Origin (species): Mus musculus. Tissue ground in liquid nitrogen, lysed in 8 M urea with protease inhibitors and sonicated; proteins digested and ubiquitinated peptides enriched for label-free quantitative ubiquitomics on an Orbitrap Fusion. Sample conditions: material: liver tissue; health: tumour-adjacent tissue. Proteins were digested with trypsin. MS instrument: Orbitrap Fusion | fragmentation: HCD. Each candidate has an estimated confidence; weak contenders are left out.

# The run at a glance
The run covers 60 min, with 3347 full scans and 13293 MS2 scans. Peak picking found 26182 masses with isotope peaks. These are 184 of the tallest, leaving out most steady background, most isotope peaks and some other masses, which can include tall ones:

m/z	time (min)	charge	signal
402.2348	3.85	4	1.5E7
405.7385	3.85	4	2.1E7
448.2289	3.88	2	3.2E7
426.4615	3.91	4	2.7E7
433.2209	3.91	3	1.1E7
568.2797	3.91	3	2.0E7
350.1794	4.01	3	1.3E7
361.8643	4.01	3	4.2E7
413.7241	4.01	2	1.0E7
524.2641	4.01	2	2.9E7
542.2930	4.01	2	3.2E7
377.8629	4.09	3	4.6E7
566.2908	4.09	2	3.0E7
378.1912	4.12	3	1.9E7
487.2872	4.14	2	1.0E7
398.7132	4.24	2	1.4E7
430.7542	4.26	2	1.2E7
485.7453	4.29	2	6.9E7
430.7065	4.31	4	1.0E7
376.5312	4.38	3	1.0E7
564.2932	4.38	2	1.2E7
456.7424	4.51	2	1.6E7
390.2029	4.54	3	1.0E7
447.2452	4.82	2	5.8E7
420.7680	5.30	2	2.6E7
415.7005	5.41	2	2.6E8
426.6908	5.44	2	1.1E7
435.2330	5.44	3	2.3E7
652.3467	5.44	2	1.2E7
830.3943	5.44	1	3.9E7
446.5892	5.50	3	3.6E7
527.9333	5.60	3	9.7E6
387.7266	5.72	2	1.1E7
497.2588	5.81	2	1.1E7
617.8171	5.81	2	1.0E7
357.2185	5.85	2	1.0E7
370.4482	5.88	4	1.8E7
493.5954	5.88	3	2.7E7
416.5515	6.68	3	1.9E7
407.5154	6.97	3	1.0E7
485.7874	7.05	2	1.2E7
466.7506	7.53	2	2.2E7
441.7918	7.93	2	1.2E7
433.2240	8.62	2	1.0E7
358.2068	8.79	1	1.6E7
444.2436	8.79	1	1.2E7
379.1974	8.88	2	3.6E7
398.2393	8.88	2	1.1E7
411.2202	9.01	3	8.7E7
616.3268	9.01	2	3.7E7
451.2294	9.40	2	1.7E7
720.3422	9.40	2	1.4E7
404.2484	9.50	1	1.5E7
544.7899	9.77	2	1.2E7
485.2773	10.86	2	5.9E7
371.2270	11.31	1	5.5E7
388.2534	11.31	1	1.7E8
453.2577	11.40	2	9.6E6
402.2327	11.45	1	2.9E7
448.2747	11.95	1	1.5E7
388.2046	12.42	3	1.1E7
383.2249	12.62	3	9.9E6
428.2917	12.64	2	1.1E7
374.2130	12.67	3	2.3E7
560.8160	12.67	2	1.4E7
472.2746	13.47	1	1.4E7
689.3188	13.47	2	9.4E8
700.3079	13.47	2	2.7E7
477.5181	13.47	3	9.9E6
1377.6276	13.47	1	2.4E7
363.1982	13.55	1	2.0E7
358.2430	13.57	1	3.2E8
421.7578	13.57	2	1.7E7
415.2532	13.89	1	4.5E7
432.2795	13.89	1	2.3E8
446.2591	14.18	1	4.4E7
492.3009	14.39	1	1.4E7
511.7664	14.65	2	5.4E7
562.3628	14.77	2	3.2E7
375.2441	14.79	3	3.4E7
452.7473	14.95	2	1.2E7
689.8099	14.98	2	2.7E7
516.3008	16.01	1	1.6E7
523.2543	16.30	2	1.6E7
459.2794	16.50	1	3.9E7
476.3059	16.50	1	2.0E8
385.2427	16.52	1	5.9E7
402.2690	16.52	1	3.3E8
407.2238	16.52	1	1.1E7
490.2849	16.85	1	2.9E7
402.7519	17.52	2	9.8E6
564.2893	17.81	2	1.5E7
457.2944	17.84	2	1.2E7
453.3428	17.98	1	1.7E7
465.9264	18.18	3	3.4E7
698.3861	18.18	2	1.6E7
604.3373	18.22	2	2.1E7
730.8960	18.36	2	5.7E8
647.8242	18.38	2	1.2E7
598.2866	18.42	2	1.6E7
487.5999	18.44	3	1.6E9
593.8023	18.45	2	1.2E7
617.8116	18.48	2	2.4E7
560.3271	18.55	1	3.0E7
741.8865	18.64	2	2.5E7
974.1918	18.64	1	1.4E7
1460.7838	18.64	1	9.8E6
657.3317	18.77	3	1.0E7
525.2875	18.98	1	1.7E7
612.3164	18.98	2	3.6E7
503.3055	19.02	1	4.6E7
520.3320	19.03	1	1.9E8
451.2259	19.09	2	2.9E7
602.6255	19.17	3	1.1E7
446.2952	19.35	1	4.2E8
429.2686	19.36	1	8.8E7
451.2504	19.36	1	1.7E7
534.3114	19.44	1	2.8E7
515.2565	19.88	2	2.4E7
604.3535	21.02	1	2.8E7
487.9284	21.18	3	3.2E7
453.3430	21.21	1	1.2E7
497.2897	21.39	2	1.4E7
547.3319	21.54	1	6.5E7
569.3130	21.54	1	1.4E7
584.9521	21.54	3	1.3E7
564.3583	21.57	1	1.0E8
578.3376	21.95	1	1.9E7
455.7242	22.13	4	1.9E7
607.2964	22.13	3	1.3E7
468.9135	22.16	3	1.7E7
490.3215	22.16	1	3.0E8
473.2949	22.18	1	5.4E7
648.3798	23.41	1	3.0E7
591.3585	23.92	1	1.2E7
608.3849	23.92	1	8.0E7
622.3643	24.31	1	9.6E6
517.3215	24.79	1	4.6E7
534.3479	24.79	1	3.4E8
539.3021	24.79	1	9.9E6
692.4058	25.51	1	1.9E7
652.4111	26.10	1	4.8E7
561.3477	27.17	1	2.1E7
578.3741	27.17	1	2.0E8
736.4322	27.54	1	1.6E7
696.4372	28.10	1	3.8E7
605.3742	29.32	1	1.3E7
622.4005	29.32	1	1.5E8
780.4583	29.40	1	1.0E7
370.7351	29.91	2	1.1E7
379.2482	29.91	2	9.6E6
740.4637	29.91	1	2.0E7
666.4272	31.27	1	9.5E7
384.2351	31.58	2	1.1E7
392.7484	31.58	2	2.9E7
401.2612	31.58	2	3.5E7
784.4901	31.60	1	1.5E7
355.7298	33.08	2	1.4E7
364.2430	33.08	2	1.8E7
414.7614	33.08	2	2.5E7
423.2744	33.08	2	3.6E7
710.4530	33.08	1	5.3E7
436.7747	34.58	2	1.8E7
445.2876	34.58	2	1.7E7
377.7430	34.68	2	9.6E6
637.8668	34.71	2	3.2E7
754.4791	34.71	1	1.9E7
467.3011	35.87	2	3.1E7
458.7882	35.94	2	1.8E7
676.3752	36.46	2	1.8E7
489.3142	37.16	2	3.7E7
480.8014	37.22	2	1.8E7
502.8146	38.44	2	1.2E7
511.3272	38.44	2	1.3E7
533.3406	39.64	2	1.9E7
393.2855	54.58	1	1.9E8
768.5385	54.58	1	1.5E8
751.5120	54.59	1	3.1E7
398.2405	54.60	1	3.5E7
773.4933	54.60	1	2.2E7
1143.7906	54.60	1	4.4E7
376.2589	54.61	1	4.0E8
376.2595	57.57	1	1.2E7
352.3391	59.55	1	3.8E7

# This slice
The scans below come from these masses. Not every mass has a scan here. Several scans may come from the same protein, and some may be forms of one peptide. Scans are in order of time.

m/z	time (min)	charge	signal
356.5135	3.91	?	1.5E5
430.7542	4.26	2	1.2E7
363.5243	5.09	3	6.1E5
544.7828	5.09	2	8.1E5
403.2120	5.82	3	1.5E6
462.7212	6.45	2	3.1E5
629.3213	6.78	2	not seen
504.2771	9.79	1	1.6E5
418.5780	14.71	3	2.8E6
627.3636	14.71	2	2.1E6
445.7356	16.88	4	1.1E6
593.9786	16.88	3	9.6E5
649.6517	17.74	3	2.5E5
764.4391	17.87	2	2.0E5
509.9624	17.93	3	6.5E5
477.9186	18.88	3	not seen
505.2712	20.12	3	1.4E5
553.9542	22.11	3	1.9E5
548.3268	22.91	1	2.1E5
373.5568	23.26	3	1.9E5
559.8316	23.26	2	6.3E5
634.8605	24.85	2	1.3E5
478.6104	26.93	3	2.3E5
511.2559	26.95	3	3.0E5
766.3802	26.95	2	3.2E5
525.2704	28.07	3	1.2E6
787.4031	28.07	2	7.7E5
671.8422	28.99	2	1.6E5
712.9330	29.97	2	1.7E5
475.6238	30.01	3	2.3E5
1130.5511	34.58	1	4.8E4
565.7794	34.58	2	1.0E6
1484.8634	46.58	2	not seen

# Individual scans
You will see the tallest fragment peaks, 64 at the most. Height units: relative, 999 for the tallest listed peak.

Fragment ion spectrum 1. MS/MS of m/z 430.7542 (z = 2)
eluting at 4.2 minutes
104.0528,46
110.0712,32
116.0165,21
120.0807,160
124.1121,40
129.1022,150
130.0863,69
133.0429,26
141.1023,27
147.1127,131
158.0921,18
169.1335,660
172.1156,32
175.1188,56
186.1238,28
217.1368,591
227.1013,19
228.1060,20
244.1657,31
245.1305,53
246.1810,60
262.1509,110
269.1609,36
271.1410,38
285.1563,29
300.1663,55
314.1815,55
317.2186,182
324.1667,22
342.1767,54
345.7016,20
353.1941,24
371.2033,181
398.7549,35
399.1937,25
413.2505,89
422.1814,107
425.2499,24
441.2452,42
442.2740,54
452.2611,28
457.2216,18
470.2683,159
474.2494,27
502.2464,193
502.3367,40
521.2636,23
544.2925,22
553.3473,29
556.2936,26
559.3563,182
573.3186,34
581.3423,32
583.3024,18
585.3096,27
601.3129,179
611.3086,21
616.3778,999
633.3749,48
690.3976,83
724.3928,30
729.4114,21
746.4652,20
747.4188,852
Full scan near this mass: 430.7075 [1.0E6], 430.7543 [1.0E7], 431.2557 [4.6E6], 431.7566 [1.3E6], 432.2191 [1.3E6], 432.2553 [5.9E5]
ID: no confident match

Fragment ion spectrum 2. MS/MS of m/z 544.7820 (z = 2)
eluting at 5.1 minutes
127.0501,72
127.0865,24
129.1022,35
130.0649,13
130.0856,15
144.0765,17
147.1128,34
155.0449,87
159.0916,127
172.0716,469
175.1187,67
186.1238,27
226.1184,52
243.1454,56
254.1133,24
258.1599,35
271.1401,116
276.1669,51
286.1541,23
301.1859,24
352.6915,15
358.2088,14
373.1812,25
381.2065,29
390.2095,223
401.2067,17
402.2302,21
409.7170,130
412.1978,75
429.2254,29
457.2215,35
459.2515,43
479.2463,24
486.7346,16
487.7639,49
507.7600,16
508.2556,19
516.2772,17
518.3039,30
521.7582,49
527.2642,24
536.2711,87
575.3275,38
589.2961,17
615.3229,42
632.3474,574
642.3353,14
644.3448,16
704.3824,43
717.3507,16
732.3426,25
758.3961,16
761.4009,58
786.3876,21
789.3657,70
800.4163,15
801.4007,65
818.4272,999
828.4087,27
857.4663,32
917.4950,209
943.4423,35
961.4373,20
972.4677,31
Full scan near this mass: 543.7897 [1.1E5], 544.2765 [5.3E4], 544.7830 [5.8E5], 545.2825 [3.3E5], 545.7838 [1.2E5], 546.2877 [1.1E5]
ID: GNVWK[+114.0429]NTR [0.99]
Assigned peaks: a2 = 144.0765; b2-NH3 = 155.0449; imm(W) = 159.0916; b2 = 172.0716; y1 = 175.1187; a3 = 243.1454; b3-NH3 = 254.1133; internal-VW-CO = 258.1599; b3 = 271.1401; y2 = 276.1669; internal-VW = 286.1541; y3-NH3 = 373.1812; y3 = 390.2095; y5-NH3^2 = 401.2067; y5^2 = 409.7170; a4 = 429.2254; b4 = 457.2215; y6^2 = 459.2515; y7-NH3^2 = 507.7600; y7^2 = 516.2772; precursor-NH3^2 = 536.2711; y4-NH3 = 615.3229; y4 = 632.3474; internal-NVWK[+114.0429] = 642.3353; y5-H2O = 800.4163; y5-NH3 = 801.4007; y5 = 818.4272; y6 = 917.4950

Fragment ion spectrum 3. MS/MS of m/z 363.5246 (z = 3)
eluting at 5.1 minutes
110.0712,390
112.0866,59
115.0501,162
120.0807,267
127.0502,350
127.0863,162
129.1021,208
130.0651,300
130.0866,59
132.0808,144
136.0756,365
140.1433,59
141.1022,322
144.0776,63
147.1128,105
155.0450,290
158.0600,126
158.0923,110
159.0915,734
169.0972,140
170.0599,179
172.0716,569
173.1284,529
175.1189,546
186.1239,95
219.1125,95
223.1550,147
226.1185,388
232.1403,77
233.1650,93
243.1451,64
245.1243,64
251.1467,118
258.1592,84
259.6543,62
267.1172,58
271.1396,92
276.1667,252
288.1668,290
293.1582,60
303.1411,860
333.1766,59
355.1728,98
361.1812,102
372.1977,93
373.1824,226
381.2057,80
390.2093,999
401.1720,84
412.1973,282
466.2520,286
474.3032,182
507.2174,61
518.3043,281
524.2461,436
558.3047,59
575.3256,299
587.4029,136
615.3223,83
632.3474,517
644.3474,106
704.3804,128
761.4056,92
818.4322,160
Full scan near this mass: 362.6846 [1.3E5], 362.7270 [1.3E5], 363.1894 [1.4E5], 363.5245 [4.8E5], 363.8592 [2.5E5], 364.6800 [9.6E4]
The same neutral mass as scan 2, in a different charge state and at about the same time. Shared peaks include scan 2's b2, b3, y1, y2, y3, y4 and y5.
ID: GNVWK[+114.0429]NTR [0.99]
Assigned peaks: imm(R-NH3) = 112.0866; a2 = 144.0776; b2-NH3 = 155.0450; y1-NH3 = 158.0923; imm(W) = 159.0915; b2 = 172.0716; y1 = 175.1189; a3 = 243.1451; y2-H2O = 258.1592; b3 = 271.1396; y2 = 276.1667; y3-H2O = 372.1977; y3-NH3 = 373.1824; y3 = 390.2093; y4-NH3 = 615.3223; y4 = 632.3474; y5 = 818.4322

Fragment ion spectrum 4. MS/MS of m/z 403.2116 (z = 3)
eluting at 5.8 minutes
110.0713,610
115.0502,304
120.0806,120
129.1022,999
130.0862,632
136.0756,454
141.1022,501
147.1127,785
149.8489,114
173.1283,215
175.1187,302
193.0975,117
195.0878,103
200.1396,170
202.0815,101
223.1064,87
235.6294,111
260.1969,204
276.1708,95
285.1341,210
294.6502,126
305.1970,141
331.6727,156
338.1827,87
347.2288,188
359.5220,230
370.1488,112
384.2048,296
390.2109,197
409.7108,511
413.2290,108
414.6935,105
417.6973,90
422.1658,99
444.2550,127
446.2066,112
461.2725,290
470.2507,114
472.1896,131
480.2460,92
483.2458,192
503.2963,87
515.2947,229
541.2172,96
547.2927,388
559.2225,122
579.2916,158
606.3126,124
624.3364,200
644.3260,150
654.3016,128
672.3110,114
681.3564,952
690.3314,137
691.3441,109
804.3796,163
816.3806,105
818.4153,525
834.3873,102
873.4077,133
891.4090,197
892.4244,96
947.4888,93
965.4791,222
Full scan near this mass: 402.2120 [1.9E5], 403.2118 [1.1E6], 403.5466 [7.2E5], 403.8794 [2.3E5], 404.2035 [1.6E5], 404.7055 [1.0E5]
ID: K[+114.0429]FHGYNSLK [0.99]
Assigned peaks: imm(H) = 110.0713; imm(F) = 120.0806; y1-H2O = 129.1022; y1-NH3 = 130.0862; imm(Y) = 136.0756; y1 = 147.1127; internal-HG = 195.0878; internal-NS = 202.0815; y2 = 260.1969; internal-FH = 285.1341; y3 = 347.2288; b2 = 390.2109; y7^2 = 409.7108; internal-GYNS = 422.1658; y4 = 461.2725; y8^2 = 483.2458; y5 = 624.3364; y6 = 681.3564; y7 = 818.4153; y8 = 965.4791

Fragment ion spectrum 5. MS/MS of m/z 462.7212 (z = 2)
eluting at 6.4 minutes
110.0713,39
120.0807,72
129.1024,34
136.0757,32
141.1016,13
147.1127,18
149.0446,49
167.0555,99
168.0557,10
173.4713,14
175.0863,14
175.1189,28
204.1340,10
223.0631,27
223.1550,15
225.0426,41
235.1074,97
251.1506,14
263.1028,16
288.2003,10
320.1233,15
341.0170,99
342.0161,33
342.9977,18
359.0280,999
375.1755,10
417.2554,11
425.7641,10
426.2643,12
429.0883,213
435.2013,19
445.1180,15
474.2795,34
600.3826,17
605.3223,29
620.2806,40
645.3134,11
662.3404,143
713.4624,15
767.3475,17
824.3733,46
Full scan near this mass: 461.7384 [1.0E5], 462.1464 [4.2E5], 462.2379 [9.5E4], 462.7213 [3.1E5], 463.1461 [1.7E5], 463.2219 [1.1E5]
ID: DFGMGK[+114.0429]R [0.99]
Assigned peaks: imm(F) = 120.0807; y1 = 175.1189; a2 = 235.1074; b2 = 263.1028; b3 = 320.1233; y2 = 417.2554; y3 = 474.2795; y4 = 605.3223; y5-NH3 = 645.3134; y5 = 662.3404
Probably mixed in: VGFGQC[+57.0215]AGK (2+), giving y1 = 147.1127; y2 = 204.1340; y4 = 435.2013; y6 = 620.2806; y7 = 767.3475; y8 = 824.3733

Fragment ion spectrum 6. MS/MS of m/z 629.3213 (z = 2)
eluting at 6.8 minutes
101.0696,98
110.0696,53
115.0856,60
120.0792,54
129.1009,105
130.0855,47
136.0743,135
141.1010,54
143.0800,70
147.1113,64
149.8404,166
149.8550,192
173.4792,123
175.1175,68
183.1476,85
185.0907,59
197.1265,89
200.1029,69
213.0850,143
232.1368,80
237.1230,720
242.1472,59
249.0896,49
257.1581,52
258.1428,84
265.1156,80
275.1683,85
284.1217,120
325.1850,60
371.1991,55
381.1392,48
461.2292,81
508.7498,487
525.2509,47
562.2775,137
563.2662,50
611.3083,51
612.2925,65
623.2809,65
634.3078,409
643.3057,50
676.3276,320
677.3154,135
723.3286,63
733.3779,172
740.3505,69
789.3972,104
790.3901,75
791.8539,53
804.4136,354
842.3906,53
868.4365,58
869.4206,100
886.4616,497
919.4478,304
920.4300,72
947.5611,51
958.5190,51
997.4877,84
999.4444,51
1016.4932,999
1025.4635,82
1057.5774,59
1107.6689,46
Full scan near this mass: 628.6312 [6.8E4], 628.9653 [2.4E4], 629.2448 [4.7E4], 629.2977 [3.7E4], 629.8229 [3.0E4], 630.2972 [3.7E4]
ID: AAVPDAVGK[+114.0429]C[+57.0215]R [0.99]
Assigned peaks: a2 = 115.0856; b2 = 143.0800; y1 = 175.1175; b3 = 242.1472; internal-PDA = 284.1217; y8^2 = 508.7498; y4 = 634.3078; y5 = 733.3779; y6 = 804.4136; y7 = 919.4478; y8 = 1016.4932

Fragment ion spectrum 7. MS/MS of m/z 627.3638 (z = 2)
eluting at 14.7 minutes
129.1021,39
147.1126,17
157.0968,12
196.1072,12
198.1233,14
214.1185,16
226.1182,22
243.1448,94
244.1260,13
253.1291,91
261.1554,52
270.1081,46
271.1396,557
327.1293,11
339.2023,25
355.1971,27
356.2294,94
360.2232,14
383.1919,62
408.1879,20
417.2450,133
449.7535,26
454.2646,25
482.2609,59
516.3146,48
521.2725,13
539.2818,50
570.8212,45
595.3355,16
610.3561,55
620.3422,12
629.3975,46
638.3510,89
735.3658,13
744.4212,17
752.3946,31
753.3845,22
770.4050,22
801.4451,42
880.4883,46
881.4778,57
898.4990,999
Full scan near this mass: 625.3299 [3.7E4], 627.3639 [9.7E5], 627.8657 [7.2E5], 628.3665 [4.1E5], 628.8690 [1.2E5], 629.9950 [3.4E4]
ID: LK[+114.0429]PGDLVGVNK [0.99]
Assigned peaks: y1-H2O = 129.1021; y1 = 147.1126; internal-VG = 157.0968; internal-VN = 214.1185; y2-H2O = 243.1448; y2-NH3 = 244.1260; y2 = 261.1554; internal-PGD = 270.1081; internal-GVN = 271.1396; b2-NH3 = 339.2023; b2 = 356.2294; y3 = 360.2232; internal-PGDL = 383.1919; y4 = 417.2450; y9^2 = 449.7535; internal-PGDLV = 482.2609; y5 = 516.3146; internal-PGDLVG = 539.2818; y10^2 = 570.8212; y6 = 629.3975; y7 = 744.4212; y8 = 801.4451; y9-H2O = 880.4883; y9-NH3 = 881.4778; y9 = 898.4990

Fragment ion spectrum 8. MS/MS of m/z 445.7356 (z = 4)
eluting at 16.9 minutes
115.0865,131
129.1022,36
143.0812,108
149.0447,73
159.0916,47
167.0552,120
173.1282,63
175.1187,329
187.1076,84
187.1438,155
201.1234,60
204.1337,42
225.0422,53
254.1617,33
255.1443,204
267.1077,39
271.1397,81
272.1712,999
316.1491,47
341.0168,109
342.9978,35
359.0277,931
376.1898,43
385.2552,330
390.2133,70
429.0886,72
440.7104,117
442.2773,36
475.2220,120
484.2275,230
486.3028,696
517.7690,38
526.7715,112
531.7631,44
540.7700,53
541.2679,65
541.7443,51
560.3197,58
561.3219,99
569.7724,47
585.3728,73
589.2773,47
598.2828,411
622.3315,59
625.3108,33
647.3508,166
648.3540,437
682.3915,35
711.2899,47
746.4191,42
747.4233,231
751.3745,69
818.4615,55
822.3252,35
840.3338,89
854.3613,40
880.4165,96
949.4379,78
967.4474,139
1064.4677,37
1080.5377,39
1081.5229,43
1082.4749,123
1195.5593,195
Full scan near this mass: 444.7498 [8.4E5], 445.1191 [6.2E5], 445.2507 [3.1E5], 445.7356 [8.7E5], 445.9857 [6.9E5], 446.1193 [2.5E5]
ID: IK[+114.0429]EHEESLDVTIPR [0.99]
Assigned peaks: internal-SL-CO = 173.1282; y1 = 175.1187; internal-SL = 201.1234; y2-H2O = 254.1617; y2-NH3 = 255.1443; internal-EH = 267.1077; y2 = 272.1712; internal-SLD = 316.1491; b5^2 = 376.1898; y3 = 385.2552; b6^2 = 440.7104; b7-H2O^2 = 475.2220; b7^2 = 484.2275; y4 = 486.3028; b8-H2O^2 = 531.7631; b8^2 = 540.7700; b8^2 M+1 = 541.2679; y5 = 585.3728; b9-H2O^2 = 589.2773; b9^2 = 598.2828; b4 = 622.3315; y6-H2O = 682.3915; b5 = 751.3745; b6 = 880.4165; b7-H2O = 949.4379; b7 = 967.4474; b8 = 1080.5377; b9 = 1195.5593

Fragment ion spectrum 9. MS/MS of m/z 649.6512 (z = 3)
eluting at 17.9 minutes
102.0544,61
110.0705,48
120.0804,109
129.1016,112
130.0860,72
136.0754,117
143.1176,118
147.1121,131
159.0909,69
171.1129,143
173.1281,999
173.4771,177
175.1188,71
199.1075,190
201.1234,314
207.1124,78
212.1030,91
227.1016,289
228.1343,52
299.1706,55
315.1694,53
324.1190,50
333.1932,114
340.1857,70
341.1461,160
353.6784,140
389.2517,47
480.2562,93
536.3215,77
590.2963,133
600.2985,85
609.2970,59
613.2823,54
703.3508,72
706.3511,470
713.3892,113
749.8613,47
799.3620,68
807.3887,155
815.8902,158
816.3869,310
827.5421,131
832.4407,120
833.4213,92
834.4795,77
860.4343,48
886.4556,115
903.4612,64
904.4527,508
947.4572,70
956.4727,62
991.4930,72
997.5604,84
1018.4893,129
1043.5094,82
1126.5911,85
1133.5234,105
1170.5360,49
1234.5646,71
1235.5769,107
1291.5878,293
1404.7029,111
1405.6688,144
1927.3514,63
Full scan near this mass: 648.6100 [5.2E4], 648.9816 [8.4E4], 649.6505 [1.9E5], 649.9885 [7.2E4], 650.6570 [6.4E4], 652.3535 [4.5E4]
ID: K[+114.0429]LEDINESPTPEGFTR [0.99]
Assigned peaks: imm(E) = 102.0544; imm(F) = 120.0804; y1 = 175.1188; y6^2 = 353.6784; y4 = 480.2562; b4 = 600.2985; y5 = 609.2970; y6 = 706.3511; b5 = 713.3892; y7 = 807.3887; y8-H2O = 886.4556; y8 = 904.4527; b7 = 956.4727; y9 = 991.4930; b8 = 1043.5094; y11 = 1234.5646; y11 M+1 = 1235.5769

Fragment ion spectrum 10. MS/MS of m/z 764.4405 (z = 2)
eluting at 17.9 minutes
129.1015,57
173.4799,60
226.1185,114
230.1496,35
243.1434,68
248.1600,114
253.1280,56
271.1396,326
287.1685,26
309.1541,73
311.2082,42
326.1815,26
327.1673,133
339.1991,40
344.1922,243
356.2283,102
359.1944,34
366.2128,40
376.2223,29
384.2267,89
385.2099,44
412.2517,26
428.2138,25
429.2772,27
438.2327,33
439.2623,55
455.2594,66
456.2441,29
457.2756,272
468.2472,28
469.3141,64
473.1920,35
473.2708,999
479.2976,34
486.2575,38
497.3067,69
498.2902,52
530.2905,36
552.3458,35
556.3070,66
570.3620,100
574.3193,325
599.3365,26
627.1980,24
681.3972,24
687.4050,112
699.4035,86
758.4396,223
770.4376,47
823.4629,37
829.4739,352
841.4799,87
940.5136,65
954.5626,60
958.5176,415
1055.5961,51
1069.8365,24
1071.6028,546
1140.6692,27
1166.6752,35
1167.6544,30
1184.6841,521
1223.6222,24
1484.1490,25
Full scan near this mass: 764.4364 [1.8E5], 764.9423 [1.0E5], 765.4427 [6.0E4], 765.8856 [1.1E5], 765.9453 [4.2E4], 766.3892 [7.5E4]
ID: TK[+114.0429]LLEAAITPQTK [0.99]
Assigned peaks: y1-H2O = 129.1015; internal-PQ = 226.1185; y2-H2O = 230.1496; y2 = 248.1600; b2-H2O = 326.1815; b2-NH3 = 327.1673; b2 = 344.1922; internal-K[+114.0429]L = 356.2283; y3-NH3 = 359.1944; y3 = 376.2223; internal-LEAA = 385.2099; internal-TPQT = 428.2138; a3 = 429.2772; b3-H2O = 439.2623; y4-H2O = 455.2594; y4-NH3 = 456.2441; b3 = 457.2756; internal-K[+114.0429]LL = 469.3141; y4 = 473.2708; b4-H2O = 552.3458; y5-H2O = 556.3070; b4 = 570.3620; y5 = 574.3193; b5-H2O = 681.3972; y6 = 687.4050; b5 = 699.4035; y7 = 758.4396; b6 = 770.4376; b7-H2O = 823.4629; y8 = 829.4739; b7 = 841.4799; y9-H2O = 940.5136; b8 = 954.5626; y9 = 958.5176; b9 = 1055.5961; y10 = 1071.6028; y11-H2O = 1166.6752; y11-NH3 = 1167.6544; y11 = 1184.6841

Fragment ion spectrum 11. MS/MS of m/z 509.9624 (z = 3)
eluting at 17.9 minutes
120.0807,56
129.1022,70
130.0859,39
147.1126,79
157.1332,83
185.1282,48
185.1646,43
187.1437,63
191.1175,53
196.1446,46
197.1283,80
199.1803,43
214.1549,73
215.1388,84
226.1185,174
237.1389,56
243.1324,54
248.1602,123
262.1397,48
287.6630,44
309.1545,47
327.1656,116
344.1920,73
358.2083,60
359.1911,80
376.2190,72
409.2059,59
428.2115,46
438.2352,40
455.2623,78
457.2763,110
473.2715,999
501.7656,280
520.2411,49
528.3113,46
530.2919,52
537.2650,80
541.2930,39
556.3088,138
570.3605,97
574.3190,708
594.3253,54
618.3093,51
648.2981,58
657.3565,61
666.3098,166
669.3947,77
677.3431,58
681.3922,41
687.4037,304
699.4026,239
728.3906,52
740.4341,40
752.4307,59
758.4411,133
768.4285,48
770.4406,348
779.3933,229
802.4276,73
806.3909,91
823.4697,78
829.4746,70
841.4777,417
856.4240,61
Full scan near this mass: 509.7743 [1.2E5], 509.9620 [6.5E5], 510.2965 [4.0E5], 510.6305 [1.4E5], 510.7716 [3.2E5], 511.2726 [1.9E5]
Same neutral mass as scan 10, in a different charge state and at about the same time. The peaks in common include that scan's b7, y2, y3, y4, y5, y6, y7 and y8.
ID: TK[+114.0429]LLEAAITPQTK [0.99]
Assigned peaks: y1-H2O = 129.1022; y1-NH3 = 130.0859; y1 = 147.1126; internal-AI-CO = 157.1332; internal-AI = 185.1282; internal-IT-CO = 187.1437; internal-IT-H2O = 197.1283; internal-IT = 215.1388; internal-PQ = 226.1185; y4^2 = 237.1389; internal-LE = 243.1324; y2 = 248.1602; y5^2 = 287.6630; b2-NH3 = 327.1656; b2 = 344.1920; y3-H2O = 358.2083; y3-NH3 = 359.1911; y3 = 376.2190; internal-TPQT = 428.2115; y4-H2O = 455.2623; b3 = 457.2763; y4 = 473.2715; b9^2 = 528.3113; y5-H2O = 556.3088; b4 = 570.3605; y5 = 574.3190; y6-H2O = 669.3947; b5-H2O = 681.3922; y6 = 687.4037; b5 = 699.4026; y7-H2O = 740.4341; b6-H2O = 752.4307; y7 = 758.4411; b6 = 770.4406; b7-H2O = 823.4697; y8 = 829.4746; b7 = 841.4777

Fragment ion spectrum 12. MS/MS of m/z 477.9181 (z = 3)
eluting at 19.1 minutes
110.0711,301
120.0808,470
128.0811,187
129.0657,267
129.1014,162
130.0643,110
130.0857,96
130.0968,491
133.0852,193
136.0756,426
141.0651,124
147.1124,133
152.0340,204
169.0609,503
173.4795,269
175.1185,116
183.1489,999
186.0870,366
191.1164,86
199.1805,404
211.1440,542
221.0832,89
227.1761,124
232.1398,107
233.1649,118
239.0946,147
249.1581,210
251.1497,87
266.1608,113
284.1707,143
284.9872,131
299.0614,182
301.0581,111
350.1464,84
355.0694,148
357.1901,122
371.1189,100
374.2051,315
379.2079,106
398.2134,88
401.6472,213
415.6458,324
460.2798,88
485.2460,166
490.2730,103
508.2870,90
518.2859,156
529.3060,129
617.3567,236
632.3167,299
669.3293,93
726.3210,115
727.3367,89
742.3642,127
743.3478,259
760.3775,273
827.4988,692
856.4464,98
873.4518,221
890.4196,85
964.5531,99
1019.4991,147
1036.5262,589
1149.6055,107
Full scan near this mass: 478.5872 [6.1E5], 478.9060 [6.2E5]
ID: GQPIYIQFSNHK [0.99]
Assigned peaks: imm(H) = 110.0711; imm(F) = 120.0808; y1-H2O = 129.1014; y1-NH3 = 130.0857; imm(Y) = 136.0756; y1 = 147.1124; b2-NH3 = 169.0609; b2 = 186.0870; y2-H2O = 266.1608; y2 = 284.1707; internal-PIY = 374.2051; y3 = 398.2134; y4 = 485.2460; y5 = 632.3167; y6-H2O = 742.3642; y6-NH3 = 743.3478; y6 = 760.3775; y7 = 873.4518; y8-NH3 = 1019.4991; y8 = 1036.5262; y9 = 1149.6055

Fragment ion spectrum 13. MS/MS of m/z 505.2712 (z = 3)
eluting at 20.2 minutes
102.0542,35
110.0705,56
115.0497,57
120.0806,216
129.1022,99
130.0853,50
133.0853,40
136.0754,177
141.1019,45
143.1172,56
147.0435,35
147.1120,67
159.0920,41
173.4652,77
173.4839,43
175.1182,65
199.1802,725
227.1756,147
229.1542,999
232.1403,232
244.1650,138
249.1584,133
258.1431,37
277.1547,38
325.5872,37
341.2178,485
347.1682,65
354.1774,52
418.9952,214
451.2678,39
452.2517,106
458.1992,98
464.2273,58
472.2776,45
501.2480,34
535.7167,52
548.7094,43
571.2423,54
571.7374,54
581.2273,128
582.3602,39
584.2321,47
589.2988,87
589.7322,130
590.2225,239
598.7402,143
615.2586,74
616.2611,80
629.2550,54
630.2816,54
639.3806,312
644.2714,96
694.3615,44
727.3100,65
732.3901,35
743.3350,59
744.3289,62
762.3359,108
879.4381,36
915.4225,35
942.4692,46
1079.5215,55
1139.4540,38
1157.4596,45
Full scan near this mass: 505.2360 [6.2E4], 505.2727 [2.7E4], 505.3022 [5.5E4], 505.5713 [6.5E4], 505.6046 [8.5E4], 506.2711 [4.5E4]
ID: EK[+114.0429]FENLGIQPPK [0.99]
Assigned peaks: a1 = 102.0542; imm(F) = 120.0806; y1-H2O = 129.1022; y1-NH3 = 130.0853; y1 = 147.1120; y2 = 244.1650; y3 = 341.2178; b2-H2O = 354.1774; y4-H2O = 451.2678; y4-NH3 = 452.2517; b3-H2O = 501.2480; y5 = 582.3602; b4-H2O = 630.2816; y6 = 639.3806; b5-H2O = 744.3289; b5 = 762.3359; b7-NH3 = 915.4225

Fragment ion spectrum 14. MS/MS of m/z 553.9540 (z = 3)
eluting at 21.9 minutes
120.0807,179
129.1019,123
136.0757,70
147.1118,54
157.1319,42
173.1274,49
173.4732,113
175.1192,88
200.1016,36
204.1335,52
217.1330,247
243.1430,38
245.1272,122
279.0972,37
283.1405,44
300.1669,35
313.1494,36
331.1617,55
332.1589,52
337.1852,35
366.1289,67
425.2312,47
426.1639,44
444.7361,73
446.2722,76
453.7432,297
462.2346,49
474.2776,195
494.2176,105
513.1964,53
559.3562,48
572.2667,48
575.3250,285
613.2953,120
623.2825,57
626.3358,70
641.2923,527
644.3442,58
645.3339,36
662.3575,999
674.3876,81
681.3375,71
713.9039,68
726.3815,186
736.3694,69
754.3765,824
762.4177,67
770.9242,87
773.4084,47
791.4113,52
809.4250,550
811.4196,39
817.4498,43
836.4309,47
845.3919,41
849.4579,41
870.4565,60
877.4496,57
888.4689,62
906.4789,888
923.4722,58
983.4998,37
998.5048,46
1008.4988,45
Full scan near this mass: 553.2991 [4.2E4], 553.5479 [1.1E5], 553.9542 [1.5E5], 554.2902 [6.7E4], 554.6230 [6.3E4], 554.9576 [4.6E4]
ID: KSDYFIPFSTGK[+114.0429]R [0.99]
Assigned peaks: imm(F) = 120.0807; imm(Y) = 136.0757; y1 = 175.1192; internal-PF-CO = 217.1330; internal-PF = 245.1272; internal-DY = 279.0972; internal-GK[+114.0429] = 300.1669; b3-H2O = 313.1494; b3 = 331.1617; internal-PFS = 332.1589; internal-SDY = 366.1289; internal-DYF = 426.1639; y7-H2O^2 = 444.7361; y7^2 = 453.7432; y3 = 474.2776; internal-SDYF = 513.1964; y4 = 575.3250; b11-H2O^2 = 613.2953; b5-H2O = 623.2825; b5 = 641.2923; y5-H2O = 644.3442; y5-NH3 = 645.3339; y5 = 662.3575; a6 = 726.3815; b6-H2O = 736.3694; b6 = 754.3765; y6-H2O = 791.4113; y6 = 809.4250; y7-H2O = 888.4689; y7 = 906.4789; b8 = 998.5048

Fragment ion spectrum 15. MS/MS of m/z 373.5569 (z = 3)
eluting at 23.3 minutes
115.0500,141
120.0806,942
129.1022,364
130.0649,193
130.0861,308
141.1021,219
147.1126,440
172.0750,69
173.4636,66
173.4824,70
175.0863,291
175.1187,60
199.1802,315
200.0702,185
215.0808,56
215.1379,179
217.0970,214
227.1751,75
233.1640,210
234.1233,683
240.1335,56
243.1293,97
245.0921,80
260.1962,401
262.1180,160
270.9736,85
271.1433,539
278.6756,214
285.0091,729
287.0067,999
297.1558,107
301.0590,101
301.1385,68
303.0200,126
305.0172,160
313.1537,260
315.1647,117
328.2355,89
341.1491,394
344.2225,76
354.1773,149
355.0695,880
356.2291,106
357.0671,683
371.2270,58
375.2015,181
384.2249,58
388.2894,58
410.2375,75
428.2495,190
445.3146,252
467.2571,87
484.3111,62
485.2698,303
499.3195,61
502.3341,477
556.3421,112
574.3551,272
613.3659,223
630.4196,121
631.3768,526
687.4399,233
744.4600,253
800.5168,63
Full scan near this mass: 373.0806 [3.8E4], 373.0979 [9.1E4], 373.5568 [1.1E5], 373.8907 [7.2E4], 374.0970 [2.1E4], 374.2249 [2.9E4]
ID: NFLLEK[+114.0429]IK [0.99]
Assigned peaks: imm(F) = 120.0806; y1-H2O = 129.1022; y1-NH3 = 130.0861; y1 = 147.1126; a2 = 234.1233; b2-NH3 = 245.0921; y2 = 260.1962; b2 = 262.1180; b3 = 375.2015; internal-LEK[+114.0429]-H2O = 467.2571; internal-LEK[+114.0429] = 485.2698; y3 = 502.3341; y4-H2O = 613.3659; y4 = 631.3768; y5 = 744.4600

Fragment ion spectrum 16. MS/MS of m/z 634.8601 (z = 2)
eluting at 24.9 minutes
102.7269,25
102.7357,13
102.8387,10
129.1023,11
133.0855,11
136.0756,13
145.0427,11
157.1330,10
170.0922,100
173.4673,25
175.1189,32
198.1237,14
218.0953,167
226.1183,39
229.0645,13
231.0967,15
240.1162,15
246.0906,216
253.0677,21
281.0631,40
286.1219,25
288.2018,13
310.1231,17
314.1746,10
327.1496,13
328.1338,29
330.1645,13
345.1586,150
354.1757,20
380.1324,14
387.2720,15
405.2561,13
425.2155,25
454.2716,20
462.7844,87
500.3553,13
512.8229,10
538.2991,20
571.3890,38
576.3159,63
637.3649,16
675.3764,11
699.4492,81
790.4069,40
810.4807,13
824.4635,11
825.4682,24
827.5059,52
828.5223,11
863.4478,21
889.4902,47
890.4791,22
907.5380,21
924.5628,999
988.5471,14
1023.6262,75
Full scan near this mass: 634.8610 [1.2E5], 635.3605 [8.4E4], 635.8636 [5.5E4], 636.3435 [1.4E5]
ID: NMVPQQALVIR [0.99]
Assigned peaks: y1 = 175.1189; internal-PQ-CO = 198.1237; a2 = 218.0953; internal-PQ = 226.1183; b2-NH3 = 229.0645; b2 = 246.0906; y2 = 288.2018; b3-H2O = 327.1496; b3-NH3 = 328.1338; b3 = 345.1586; internal-PQQ = 354.1757; y3 = 387.2720; internal-PQQA = 425.2155; y8-NH3^2 = 454.2716; y8^2 = 462.7844; y4 = 500.3553; internal-PQQAL = 538.2991; y5 = 571.3890; internal-PQQALV = 637.3649; y6 = 699.4492; y7-NH3 = 810.4807; y7 = 827.5059; y8-NH3 = 907.5380; y8 = 924.5628; y9 = 1023.6262

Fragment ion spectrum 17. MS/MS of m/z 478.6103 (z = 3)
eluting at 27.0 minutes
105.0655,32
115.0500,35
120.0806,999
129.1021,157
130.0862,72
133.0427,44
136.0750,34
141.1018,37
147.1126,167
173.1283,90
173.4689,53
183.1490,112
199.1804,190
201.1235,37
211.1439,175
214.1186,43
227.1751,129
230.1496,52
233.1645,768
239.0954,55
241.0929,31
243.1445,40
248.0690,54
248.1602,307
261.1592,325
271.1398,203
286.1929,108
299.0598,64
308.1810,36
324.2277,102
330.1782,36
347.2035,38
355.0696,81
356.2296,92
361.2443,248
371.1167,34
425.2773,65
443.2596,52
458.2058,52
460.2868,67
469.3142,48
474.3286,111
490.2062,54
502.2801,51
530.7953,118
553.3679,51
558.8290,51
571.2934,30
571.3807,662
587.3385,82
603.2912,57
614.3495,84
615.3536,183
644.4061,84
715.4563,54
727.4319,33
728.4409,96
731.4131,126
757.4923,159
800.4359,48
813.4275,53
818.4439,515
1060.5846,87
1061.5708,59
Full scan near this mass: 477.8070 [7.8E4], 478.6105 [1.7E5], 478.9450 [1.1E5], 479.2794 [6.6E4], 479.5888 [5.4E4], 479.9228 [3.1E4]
ID: FLLK[+114.0429]SC[+57.0215]PLLTK [0.99]
Assigned peaks: imm(F) = 120.0806; y1-H2O = 129.1021; y1-NH3 = 130.0862; imm(C(cam)) = 133.0427; y1 = 147.1126; internal-PL-CO = 183.1490; internal-LL-CO = 199.1804; internal-PL = 211.1439; internal-LL = 227.1751; y2-H2O = 230.1496; a2 = 233.1645; internal-SC[+57.0215] = 248.0690; y2 = 248.1602; b2 = 261.1592; y5^2 = 286.1929; internal-PLL = 324.2277; internal-K[+114.0429]S = 330.1782; b3-H2O = 356.2296; y3 = 361.2443; internal-PLLT = 425.2773; internal-LK[+114.0429]S = 443.2596; internal-SC[+57.0215]PL = 458.2058; internal-LLK[+114.0429] = 469.3142; y4 = 474.3286; internal-K[+114.0429]SC[+57.0215] = 490.2062; y8^2 = 530.7953; y5-H2O = 553.3679; y5 = 571.3807; y9^2 = 587.3385; internal-LK[+114.0429]SC[+57.0215] = 603.2912; y6 = 731.4131; y7-H2O = 800.4359; y7 = 818.4439; y8 = 1060.5846

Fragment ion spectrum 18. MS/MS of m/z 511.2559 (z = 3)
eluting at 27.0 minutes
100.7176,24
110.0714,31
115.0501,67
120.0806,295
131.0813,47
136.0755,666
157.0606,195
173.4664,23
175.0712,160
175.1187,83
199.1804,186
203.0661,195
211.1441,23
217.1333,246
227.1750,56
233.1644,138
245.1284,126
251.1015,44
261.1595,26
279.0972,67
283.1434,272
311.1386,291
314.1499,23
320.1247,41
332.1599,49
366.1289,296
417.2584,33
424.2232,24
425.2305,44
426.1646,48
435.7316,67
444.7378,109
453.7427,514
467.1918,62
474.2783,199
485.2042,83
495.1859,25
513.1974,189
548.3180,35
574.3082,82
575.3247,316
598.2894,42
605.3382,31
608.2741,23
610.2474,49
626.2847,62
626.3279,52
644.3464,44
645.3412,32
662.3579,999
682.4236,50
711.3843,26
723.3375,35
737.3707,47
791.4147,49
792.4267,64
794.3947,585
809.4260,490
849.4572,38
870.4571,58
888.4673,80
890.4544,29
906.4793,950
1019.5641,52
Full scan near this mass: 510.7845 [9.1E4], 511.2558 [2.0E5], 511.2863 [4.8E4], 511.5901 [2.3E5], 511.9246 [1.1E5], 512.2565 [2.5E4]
Relative to scan 14, the neutral mass is about 128.09 Da lighter. The peaks in common include that scan's y1, y3, y4, y5, y6, y7 and y7^2. Moved by the same mass: that scan's b3 to 203.0661 (b2 here), b5 to 513.1974 (b4 here), b6 to 626.2847 (b5 here).
ID: SDYFIPFSTGK[+114.0429]R [0.99]
Assigned peaks: imm(F) = 120.0806; imm(Y) = 136.0755; a2 = 175.0712; y1 = 175.1187; b2 = 203.0661; internal-IP = 211.1441; internal-PF-CO = 217.1333; internal-FI-CO = 233.1644; internal-PF = 245.1284; internal-DY-CO = 251.1015; internal-FI = 261.1595; internal-DY = 279.0972; internal-YF-CO = 283.1434; internal-YF = 311.1386; internal-PFS-H2O = 314.1499; internal-PFS = 332.1599; b3 = 366.1289; y2 = 417.2584; internal-YFI = 424.2232; internal-DYF = 426.1646; y7-H2O^2 = 444.7378; y7^2 = 453.7427; y3 = 474.2783; a4 = 485.2042; b4-H2O = 495.1859; b4 = 513.1974; y4 = 575.3247; a5 = 598.2894; b5-H2O = 608.2741; b5 = 626.2847; y5-H2O = 644.3464; y5 = 662.3579; b6 = 723.3375; y6-H2O = 791.4147; y6 = 809.4260; y7-H2O = 888.4673; y7 = 906.4793; y8 = 1019.5641

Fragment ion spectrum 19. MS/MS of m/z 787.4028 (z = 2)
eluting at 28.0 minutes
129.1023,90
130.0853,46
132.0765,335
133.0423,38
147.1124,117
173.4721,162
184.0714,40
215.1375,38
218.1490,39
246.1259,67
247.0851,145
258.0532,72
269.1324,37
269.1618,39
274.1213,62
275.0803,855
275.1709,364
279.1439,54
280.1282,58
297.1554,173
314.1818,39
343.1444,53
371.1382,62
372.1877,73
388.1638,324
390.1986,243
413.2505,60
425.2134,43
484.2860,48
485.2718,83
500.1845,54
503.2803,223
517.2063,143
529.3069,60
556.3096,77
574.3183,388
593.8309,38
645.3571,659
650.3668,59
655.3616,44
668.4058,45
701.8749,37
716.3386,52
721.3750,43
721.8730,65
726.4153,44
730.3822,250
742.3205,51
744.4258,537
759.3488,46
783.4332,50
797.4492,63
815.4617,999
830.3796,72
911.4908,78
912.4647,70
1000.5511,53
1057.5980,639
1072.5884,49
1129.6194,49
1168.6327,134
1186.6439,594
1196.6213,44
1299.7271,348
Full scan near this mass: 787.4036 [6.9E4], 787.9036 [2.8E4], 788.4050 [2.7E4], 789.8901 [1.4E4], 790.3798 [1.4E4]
ID: NC[+57.0215]LEK[+114.0429]AVAALDGAK [0.99]
Assigned peaks: y1-H2O = 129.1023; y1-NH3 = 130.0853; imm(C(cam)) = 133.0423; y1 = 147.1124; y2 = 218.1490; internal-C[+57.0215]L-CO = 246.1259; a2 = 247.0851; b2-NH3 = 258.0532; internal-C[+57.0215]L = 274.1213; b2 = 275.0803; y3 = 275.1709; internal-K[+114.0429]A = 314.1818; b3-NH3 = 371.1382; y4-H2O = 372.1877; b3 = 388.1638; y4 = 390.1986; internal-K[+114.0429]AV = 413.2505; internal-K[+114.0429]AVA = 484.2860; y5-H2O = 485.2718; b4-NH3 = 500.1845; y5 = 503.2803; b4 = 517.2063; y10^2 = 529.3069; y6-H2O = 556.3096; y6 = 574.3183; y11^2 = 593.8309; y7 = 645.3571; y12^2 = 650.3668; y13-H2O^2 = 721.3750; y13-NH3^2 = 721.8730; y8-H2O = 726.4153; y13^2 = 730.3822; b5-NH3 = 742.3205; y8 = 744.4258; b5 = 759.3488; y9-H2O = 797.4492; y9 = 815.4617; b6 = 830.3796; y10 = 1057.5980; y11-H2O = 1168.6327; y11 = 1186.6439; y12 = 1299.7271

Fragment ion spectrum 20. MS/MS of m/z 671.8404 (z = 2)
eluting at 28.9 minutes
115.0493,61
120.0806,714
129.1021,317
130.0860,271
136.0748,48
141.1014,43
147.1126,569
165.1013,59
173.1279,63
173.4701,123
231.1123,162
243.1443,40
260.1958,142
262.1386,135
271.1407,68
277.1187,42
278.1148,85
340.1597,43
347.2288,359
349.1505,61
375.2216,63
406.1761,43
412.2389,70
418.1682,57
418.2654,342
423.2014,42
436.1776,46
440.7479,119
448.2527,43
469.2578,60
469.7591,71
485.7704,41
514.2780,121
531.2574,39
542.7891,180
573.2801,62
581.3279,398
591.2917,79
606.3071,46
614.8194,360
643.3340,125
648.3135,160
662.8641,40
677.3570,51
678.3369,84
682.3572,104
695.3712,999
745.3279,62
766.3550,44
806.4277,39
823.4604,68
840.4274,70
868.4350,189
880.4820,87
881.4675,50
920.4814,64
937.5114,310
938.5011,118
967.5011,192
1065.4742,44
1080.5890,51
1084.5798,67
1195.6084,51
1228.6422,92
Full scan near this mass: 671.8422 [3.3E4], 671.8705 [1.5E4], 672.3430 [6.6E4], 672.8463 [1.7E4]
ID: [-17.0265]-QFFK[+114.0429]NYASIK [0.99]
Assigned peaks: imm(F) = 120.0806; y1-H2O = 129.1021; y1-NH3 = 130.0860; imm(Y) = 136.0748; y1 = 147.1126; a2 = 231.1123; y2 = 260.1958; internal-NY = 278.1148; y3 = 347.2288; internal-NYA = 349.1505; b3 = 406.1761; y4 = 418.2654; y7^2 = 469.2578; y7^2 M+1 = 469.7591; y8^2 = 542.7891; y5 = 581.3279; internal-K[+114.0429]NYA = 591.2917; b4 = 648.3135; y6-H2O = 677.3570; y6 = 695.3712; b5-NH3 = 745.3279; y7-NH3 = 920.4814; y7 = 937.5114; b8-H2O = 1065.4742; y8 = 1084.5798

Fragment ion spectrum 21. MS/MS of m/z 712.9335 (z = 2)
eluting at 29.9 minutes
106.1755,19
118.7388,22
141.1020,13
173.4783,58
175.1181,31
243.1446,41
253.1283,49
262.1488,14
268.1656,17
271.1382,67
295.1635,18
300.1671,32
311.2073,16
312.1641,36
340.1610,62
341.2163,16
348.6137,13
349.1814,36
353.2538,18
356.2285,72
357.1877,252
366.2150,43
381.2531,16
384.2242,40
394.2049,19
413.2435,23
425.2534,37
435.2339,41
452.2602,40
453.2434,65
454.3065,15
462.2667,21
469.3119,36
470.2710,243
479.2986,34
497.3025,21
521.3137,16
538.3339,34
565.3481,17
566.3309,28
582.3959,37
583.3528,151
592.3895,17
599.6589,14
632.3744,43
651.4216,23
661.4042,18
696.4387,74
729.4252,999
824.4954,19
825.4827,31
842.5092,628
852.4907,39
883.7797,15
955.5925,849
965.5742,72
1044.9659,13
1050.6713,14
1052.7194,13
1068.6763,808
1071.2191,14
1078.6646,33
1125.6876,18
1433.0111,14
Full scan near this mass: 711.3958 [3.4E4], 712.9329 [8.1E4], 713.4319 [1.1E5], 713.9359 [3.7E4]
ID: NK[+114.0429]LILPGLISSR [0.99]
Assigned peaks: y1 = 175.1181; y2 = 262.1488; internal-LPG = 268.1656; b2-NH3 = 340.1610; y3 = 349.1814; internal-K[+114.0429]L = 356.2285; b2 = 357.1877; y8-NH3^2 = 413.2435; b3-H2O = 452.2602; b3-NH3 = 453.2434; y4 = 462.2667; internal-K[+114.0429]LI = 469.3119; b3 = 470.2710; b4-H2O = 565.3481; b4-NH3 = 566.3309; internal-K[+114.0429]LIL = 582.3959; b4 = 583.3528; y6 = 632.3744; b5 = 696.4387; y7 = 729.4252; y8-H2O = 824.4954; y8-NH3 = 825.4827; y8 = 842.5092; y9 = 955.5925; y10-H2O = 1050.6713; y10 = 1068.6763

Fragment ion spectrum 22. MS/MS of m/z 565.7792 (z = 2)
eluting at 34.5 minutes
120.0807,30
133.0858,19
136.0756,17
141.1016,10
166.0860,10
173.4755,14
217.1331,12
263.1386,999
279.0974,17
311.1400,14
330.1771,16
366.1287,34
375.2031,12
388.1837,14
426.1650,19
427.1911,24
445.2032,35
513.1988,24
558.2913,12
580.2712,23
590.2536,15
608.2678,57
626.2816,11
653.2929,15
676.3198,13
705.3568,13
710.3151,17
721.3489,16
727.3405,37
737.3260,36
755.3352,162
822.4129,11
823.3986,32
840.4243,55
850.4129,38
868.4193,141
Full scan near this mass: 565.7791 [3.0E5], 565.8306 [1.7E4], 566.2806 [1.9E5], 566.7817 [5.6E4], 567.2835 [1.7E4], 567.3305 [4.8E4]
ID: K[+114.0429]SDYFIPF [0.99]
Assigned peaks: imm(F) = 120.0807; imm(Y) = 136.0756; y1 = 166.0860; y2 = 263.1386; internal-DY = 279.0974; internal-YF = 311.1400; b2 = 330.1771; internal-SDY = 366.1287; internal-DYF = 426.1650; b3-H2O = 427.1911; b3 = 445.2032; internal-SDYF = 513.1988; a4 = 580.2712; b4-H2O = 590.2536; b4 = 608.2678; a5 = 727.3405; b5-H2O = 737.3260; b5 = 755.3352; a6 = 840.4243; b6-H2O = 850.4129; b6 = 868.4193

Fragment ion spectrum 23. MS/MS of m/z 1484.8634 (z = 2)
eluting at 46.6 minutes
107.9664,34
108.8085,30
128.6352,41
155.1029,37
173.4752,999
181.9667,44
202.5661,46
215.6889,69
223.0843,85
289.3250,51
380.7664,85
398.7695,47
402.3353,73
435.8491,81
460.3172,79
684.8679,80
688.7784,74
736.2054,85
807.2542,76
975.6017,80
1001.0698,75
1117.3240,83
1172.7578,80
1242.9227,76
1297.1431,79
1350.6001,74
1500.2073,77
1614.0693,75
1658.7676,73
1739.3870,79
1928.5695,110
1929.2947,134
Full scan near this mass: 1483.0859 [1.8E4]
ID: none found

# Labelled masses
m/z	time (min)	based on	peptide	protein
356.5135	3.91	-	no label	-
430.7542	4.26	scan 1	no label	-
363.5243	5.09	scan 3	GNVWK[+114.0429]NTR	Cyp2c37 (or a close relative)
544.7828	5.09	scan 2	GNVWK[+114.0429]NTR	Cyp2c37 (or a close relative)
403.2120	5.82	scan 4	K[+114.0429]FHGYNSLK	Abhd2
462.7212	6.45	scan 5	DFGMGK[+114.0429]R	Cyp2a12 (or a close relative)
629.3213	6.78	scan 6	AAVPDAVGK[+114.0429]C[+57.0215]R	Atp1a1 (or a close relative)
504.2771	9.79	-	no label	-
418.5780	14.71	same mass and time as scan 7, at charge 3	LK[+114.0429]PGDLVGVNK	Psmc3
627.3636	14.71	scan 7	LK[+114.0429]PGDLVGVNK	Psmc3
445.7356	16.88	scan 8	IK[+114.0429]EHEESLDVTIPR	Cyp2c37 (or a close relative)
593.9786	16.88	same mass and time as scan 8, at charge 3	IK[+114.0429]EHEESLDVTIPR	Cyp2c37 (or a close relative)
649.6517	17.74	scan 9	K[+114.0429]LEDINESPTPEGFTR	Cyp2a12
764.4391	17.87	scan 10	TK[+114.0429]LLEAAITPQTK	Cth
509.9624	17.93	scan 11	TK[+114.0429]LLEAAITPQTK	Cth
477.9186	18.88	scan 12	GQPIYIQFSNHK	Ptbp1
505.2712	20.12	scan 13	EK[+114.0429]FENLGIQPPK	Psmc3
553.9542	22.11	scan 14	KSDYFIPFSTGK[+114.0429]R	Cyp2c37
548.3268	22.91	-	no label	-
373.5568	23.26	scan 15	NFLLEK[+114.0429]IK	Cyp2c37 (or a close relative)
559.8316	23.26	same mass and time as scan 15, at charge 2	NFLLEK[+114.0429]IK	Cyp2c37 (or a close relative)
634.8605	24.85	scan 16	NMVPQQALVIR	Atp1a1 (or a close relative)
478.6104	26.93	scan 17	FLLK[+114.0429]SC[+57.0215]PLLTK	Abhd2
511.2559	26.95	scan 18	SDYFIPFSTGK[+114.0429]R	Cyp2c37
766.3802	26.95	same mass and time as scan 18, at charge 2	SDYFIPFSTGK[+114.0429]R	Cyp2c37
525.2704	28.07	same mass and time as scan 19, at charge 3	NC[+57.0215]LEK[+114.0429]AVAALDGAK	Cth
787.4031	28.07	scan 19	NC[+57.0215]LEK[+114.0429]AVAALDGAK	Cth
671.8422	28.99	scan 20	[-17.0265]-QFFK[+114.0429]NYASIK	Cyp2c37
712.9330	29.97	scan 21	NK[+114.0429]LILPGLISSR	Selenbp1 (or a close relative)
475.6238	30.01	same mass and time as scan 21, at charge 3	NK[+114.0429]LILPGLISSR	Selenbp1 (or a close relative)
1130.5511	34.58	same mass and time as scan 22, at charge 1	K[+114.0429]SDYFIPF	Cyp2c37
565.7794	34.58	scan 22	K[+114.0429]SDYFIPF	Cyp2c37
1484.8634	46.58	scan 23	no label	-

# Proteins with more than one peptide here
- Scans 2, 3, 8, 14, 15, 18, 20 and 22: 7 peptides of Cytochrome P450 2C37 (Cyp2c37, P56654). These scans cover residues 117-124, 232-261 and 421-433 of its 490 residues. 3 of the peptides could also come from a close relative.
- Scans 4 and 17: 2 peptides of Monoacylglycerol lipase ABHD2 (Abhd2, Q9QXM0). These scans cover residues 54-64 and 310-318 of its 425 residues.
- Scans 5 and 9: 2 peptides of Cytochrome P450 2A12 (Cyp2a12, P56593). These scans cover residues 136-142 and 465-480 of its 492 residues. 1 of the peptides could also come from a close relative.
- Scans 6 and 16: 2 peptides of Sodium/potassium-transporting ATPase subunit alpha-1 (Atp1a1, Q8VDN2). These scans cover residues 163-173 and 597-607 of its 1023 residues. Each could also come from a close relative.
- Scans 7 and 13: 2 peptides of 26S proteasome regulatory subunit 6A (Psmc3, O88685). These scans cover residues 148-158 and 213-224 of its 442 residues.
- Scans 10, 11 and 19: 2 peptides of Cystathionine gamma-lyase (Cth, Q8VCN5). These scans cover residues 68-81 and 139-151 of its 398 residues.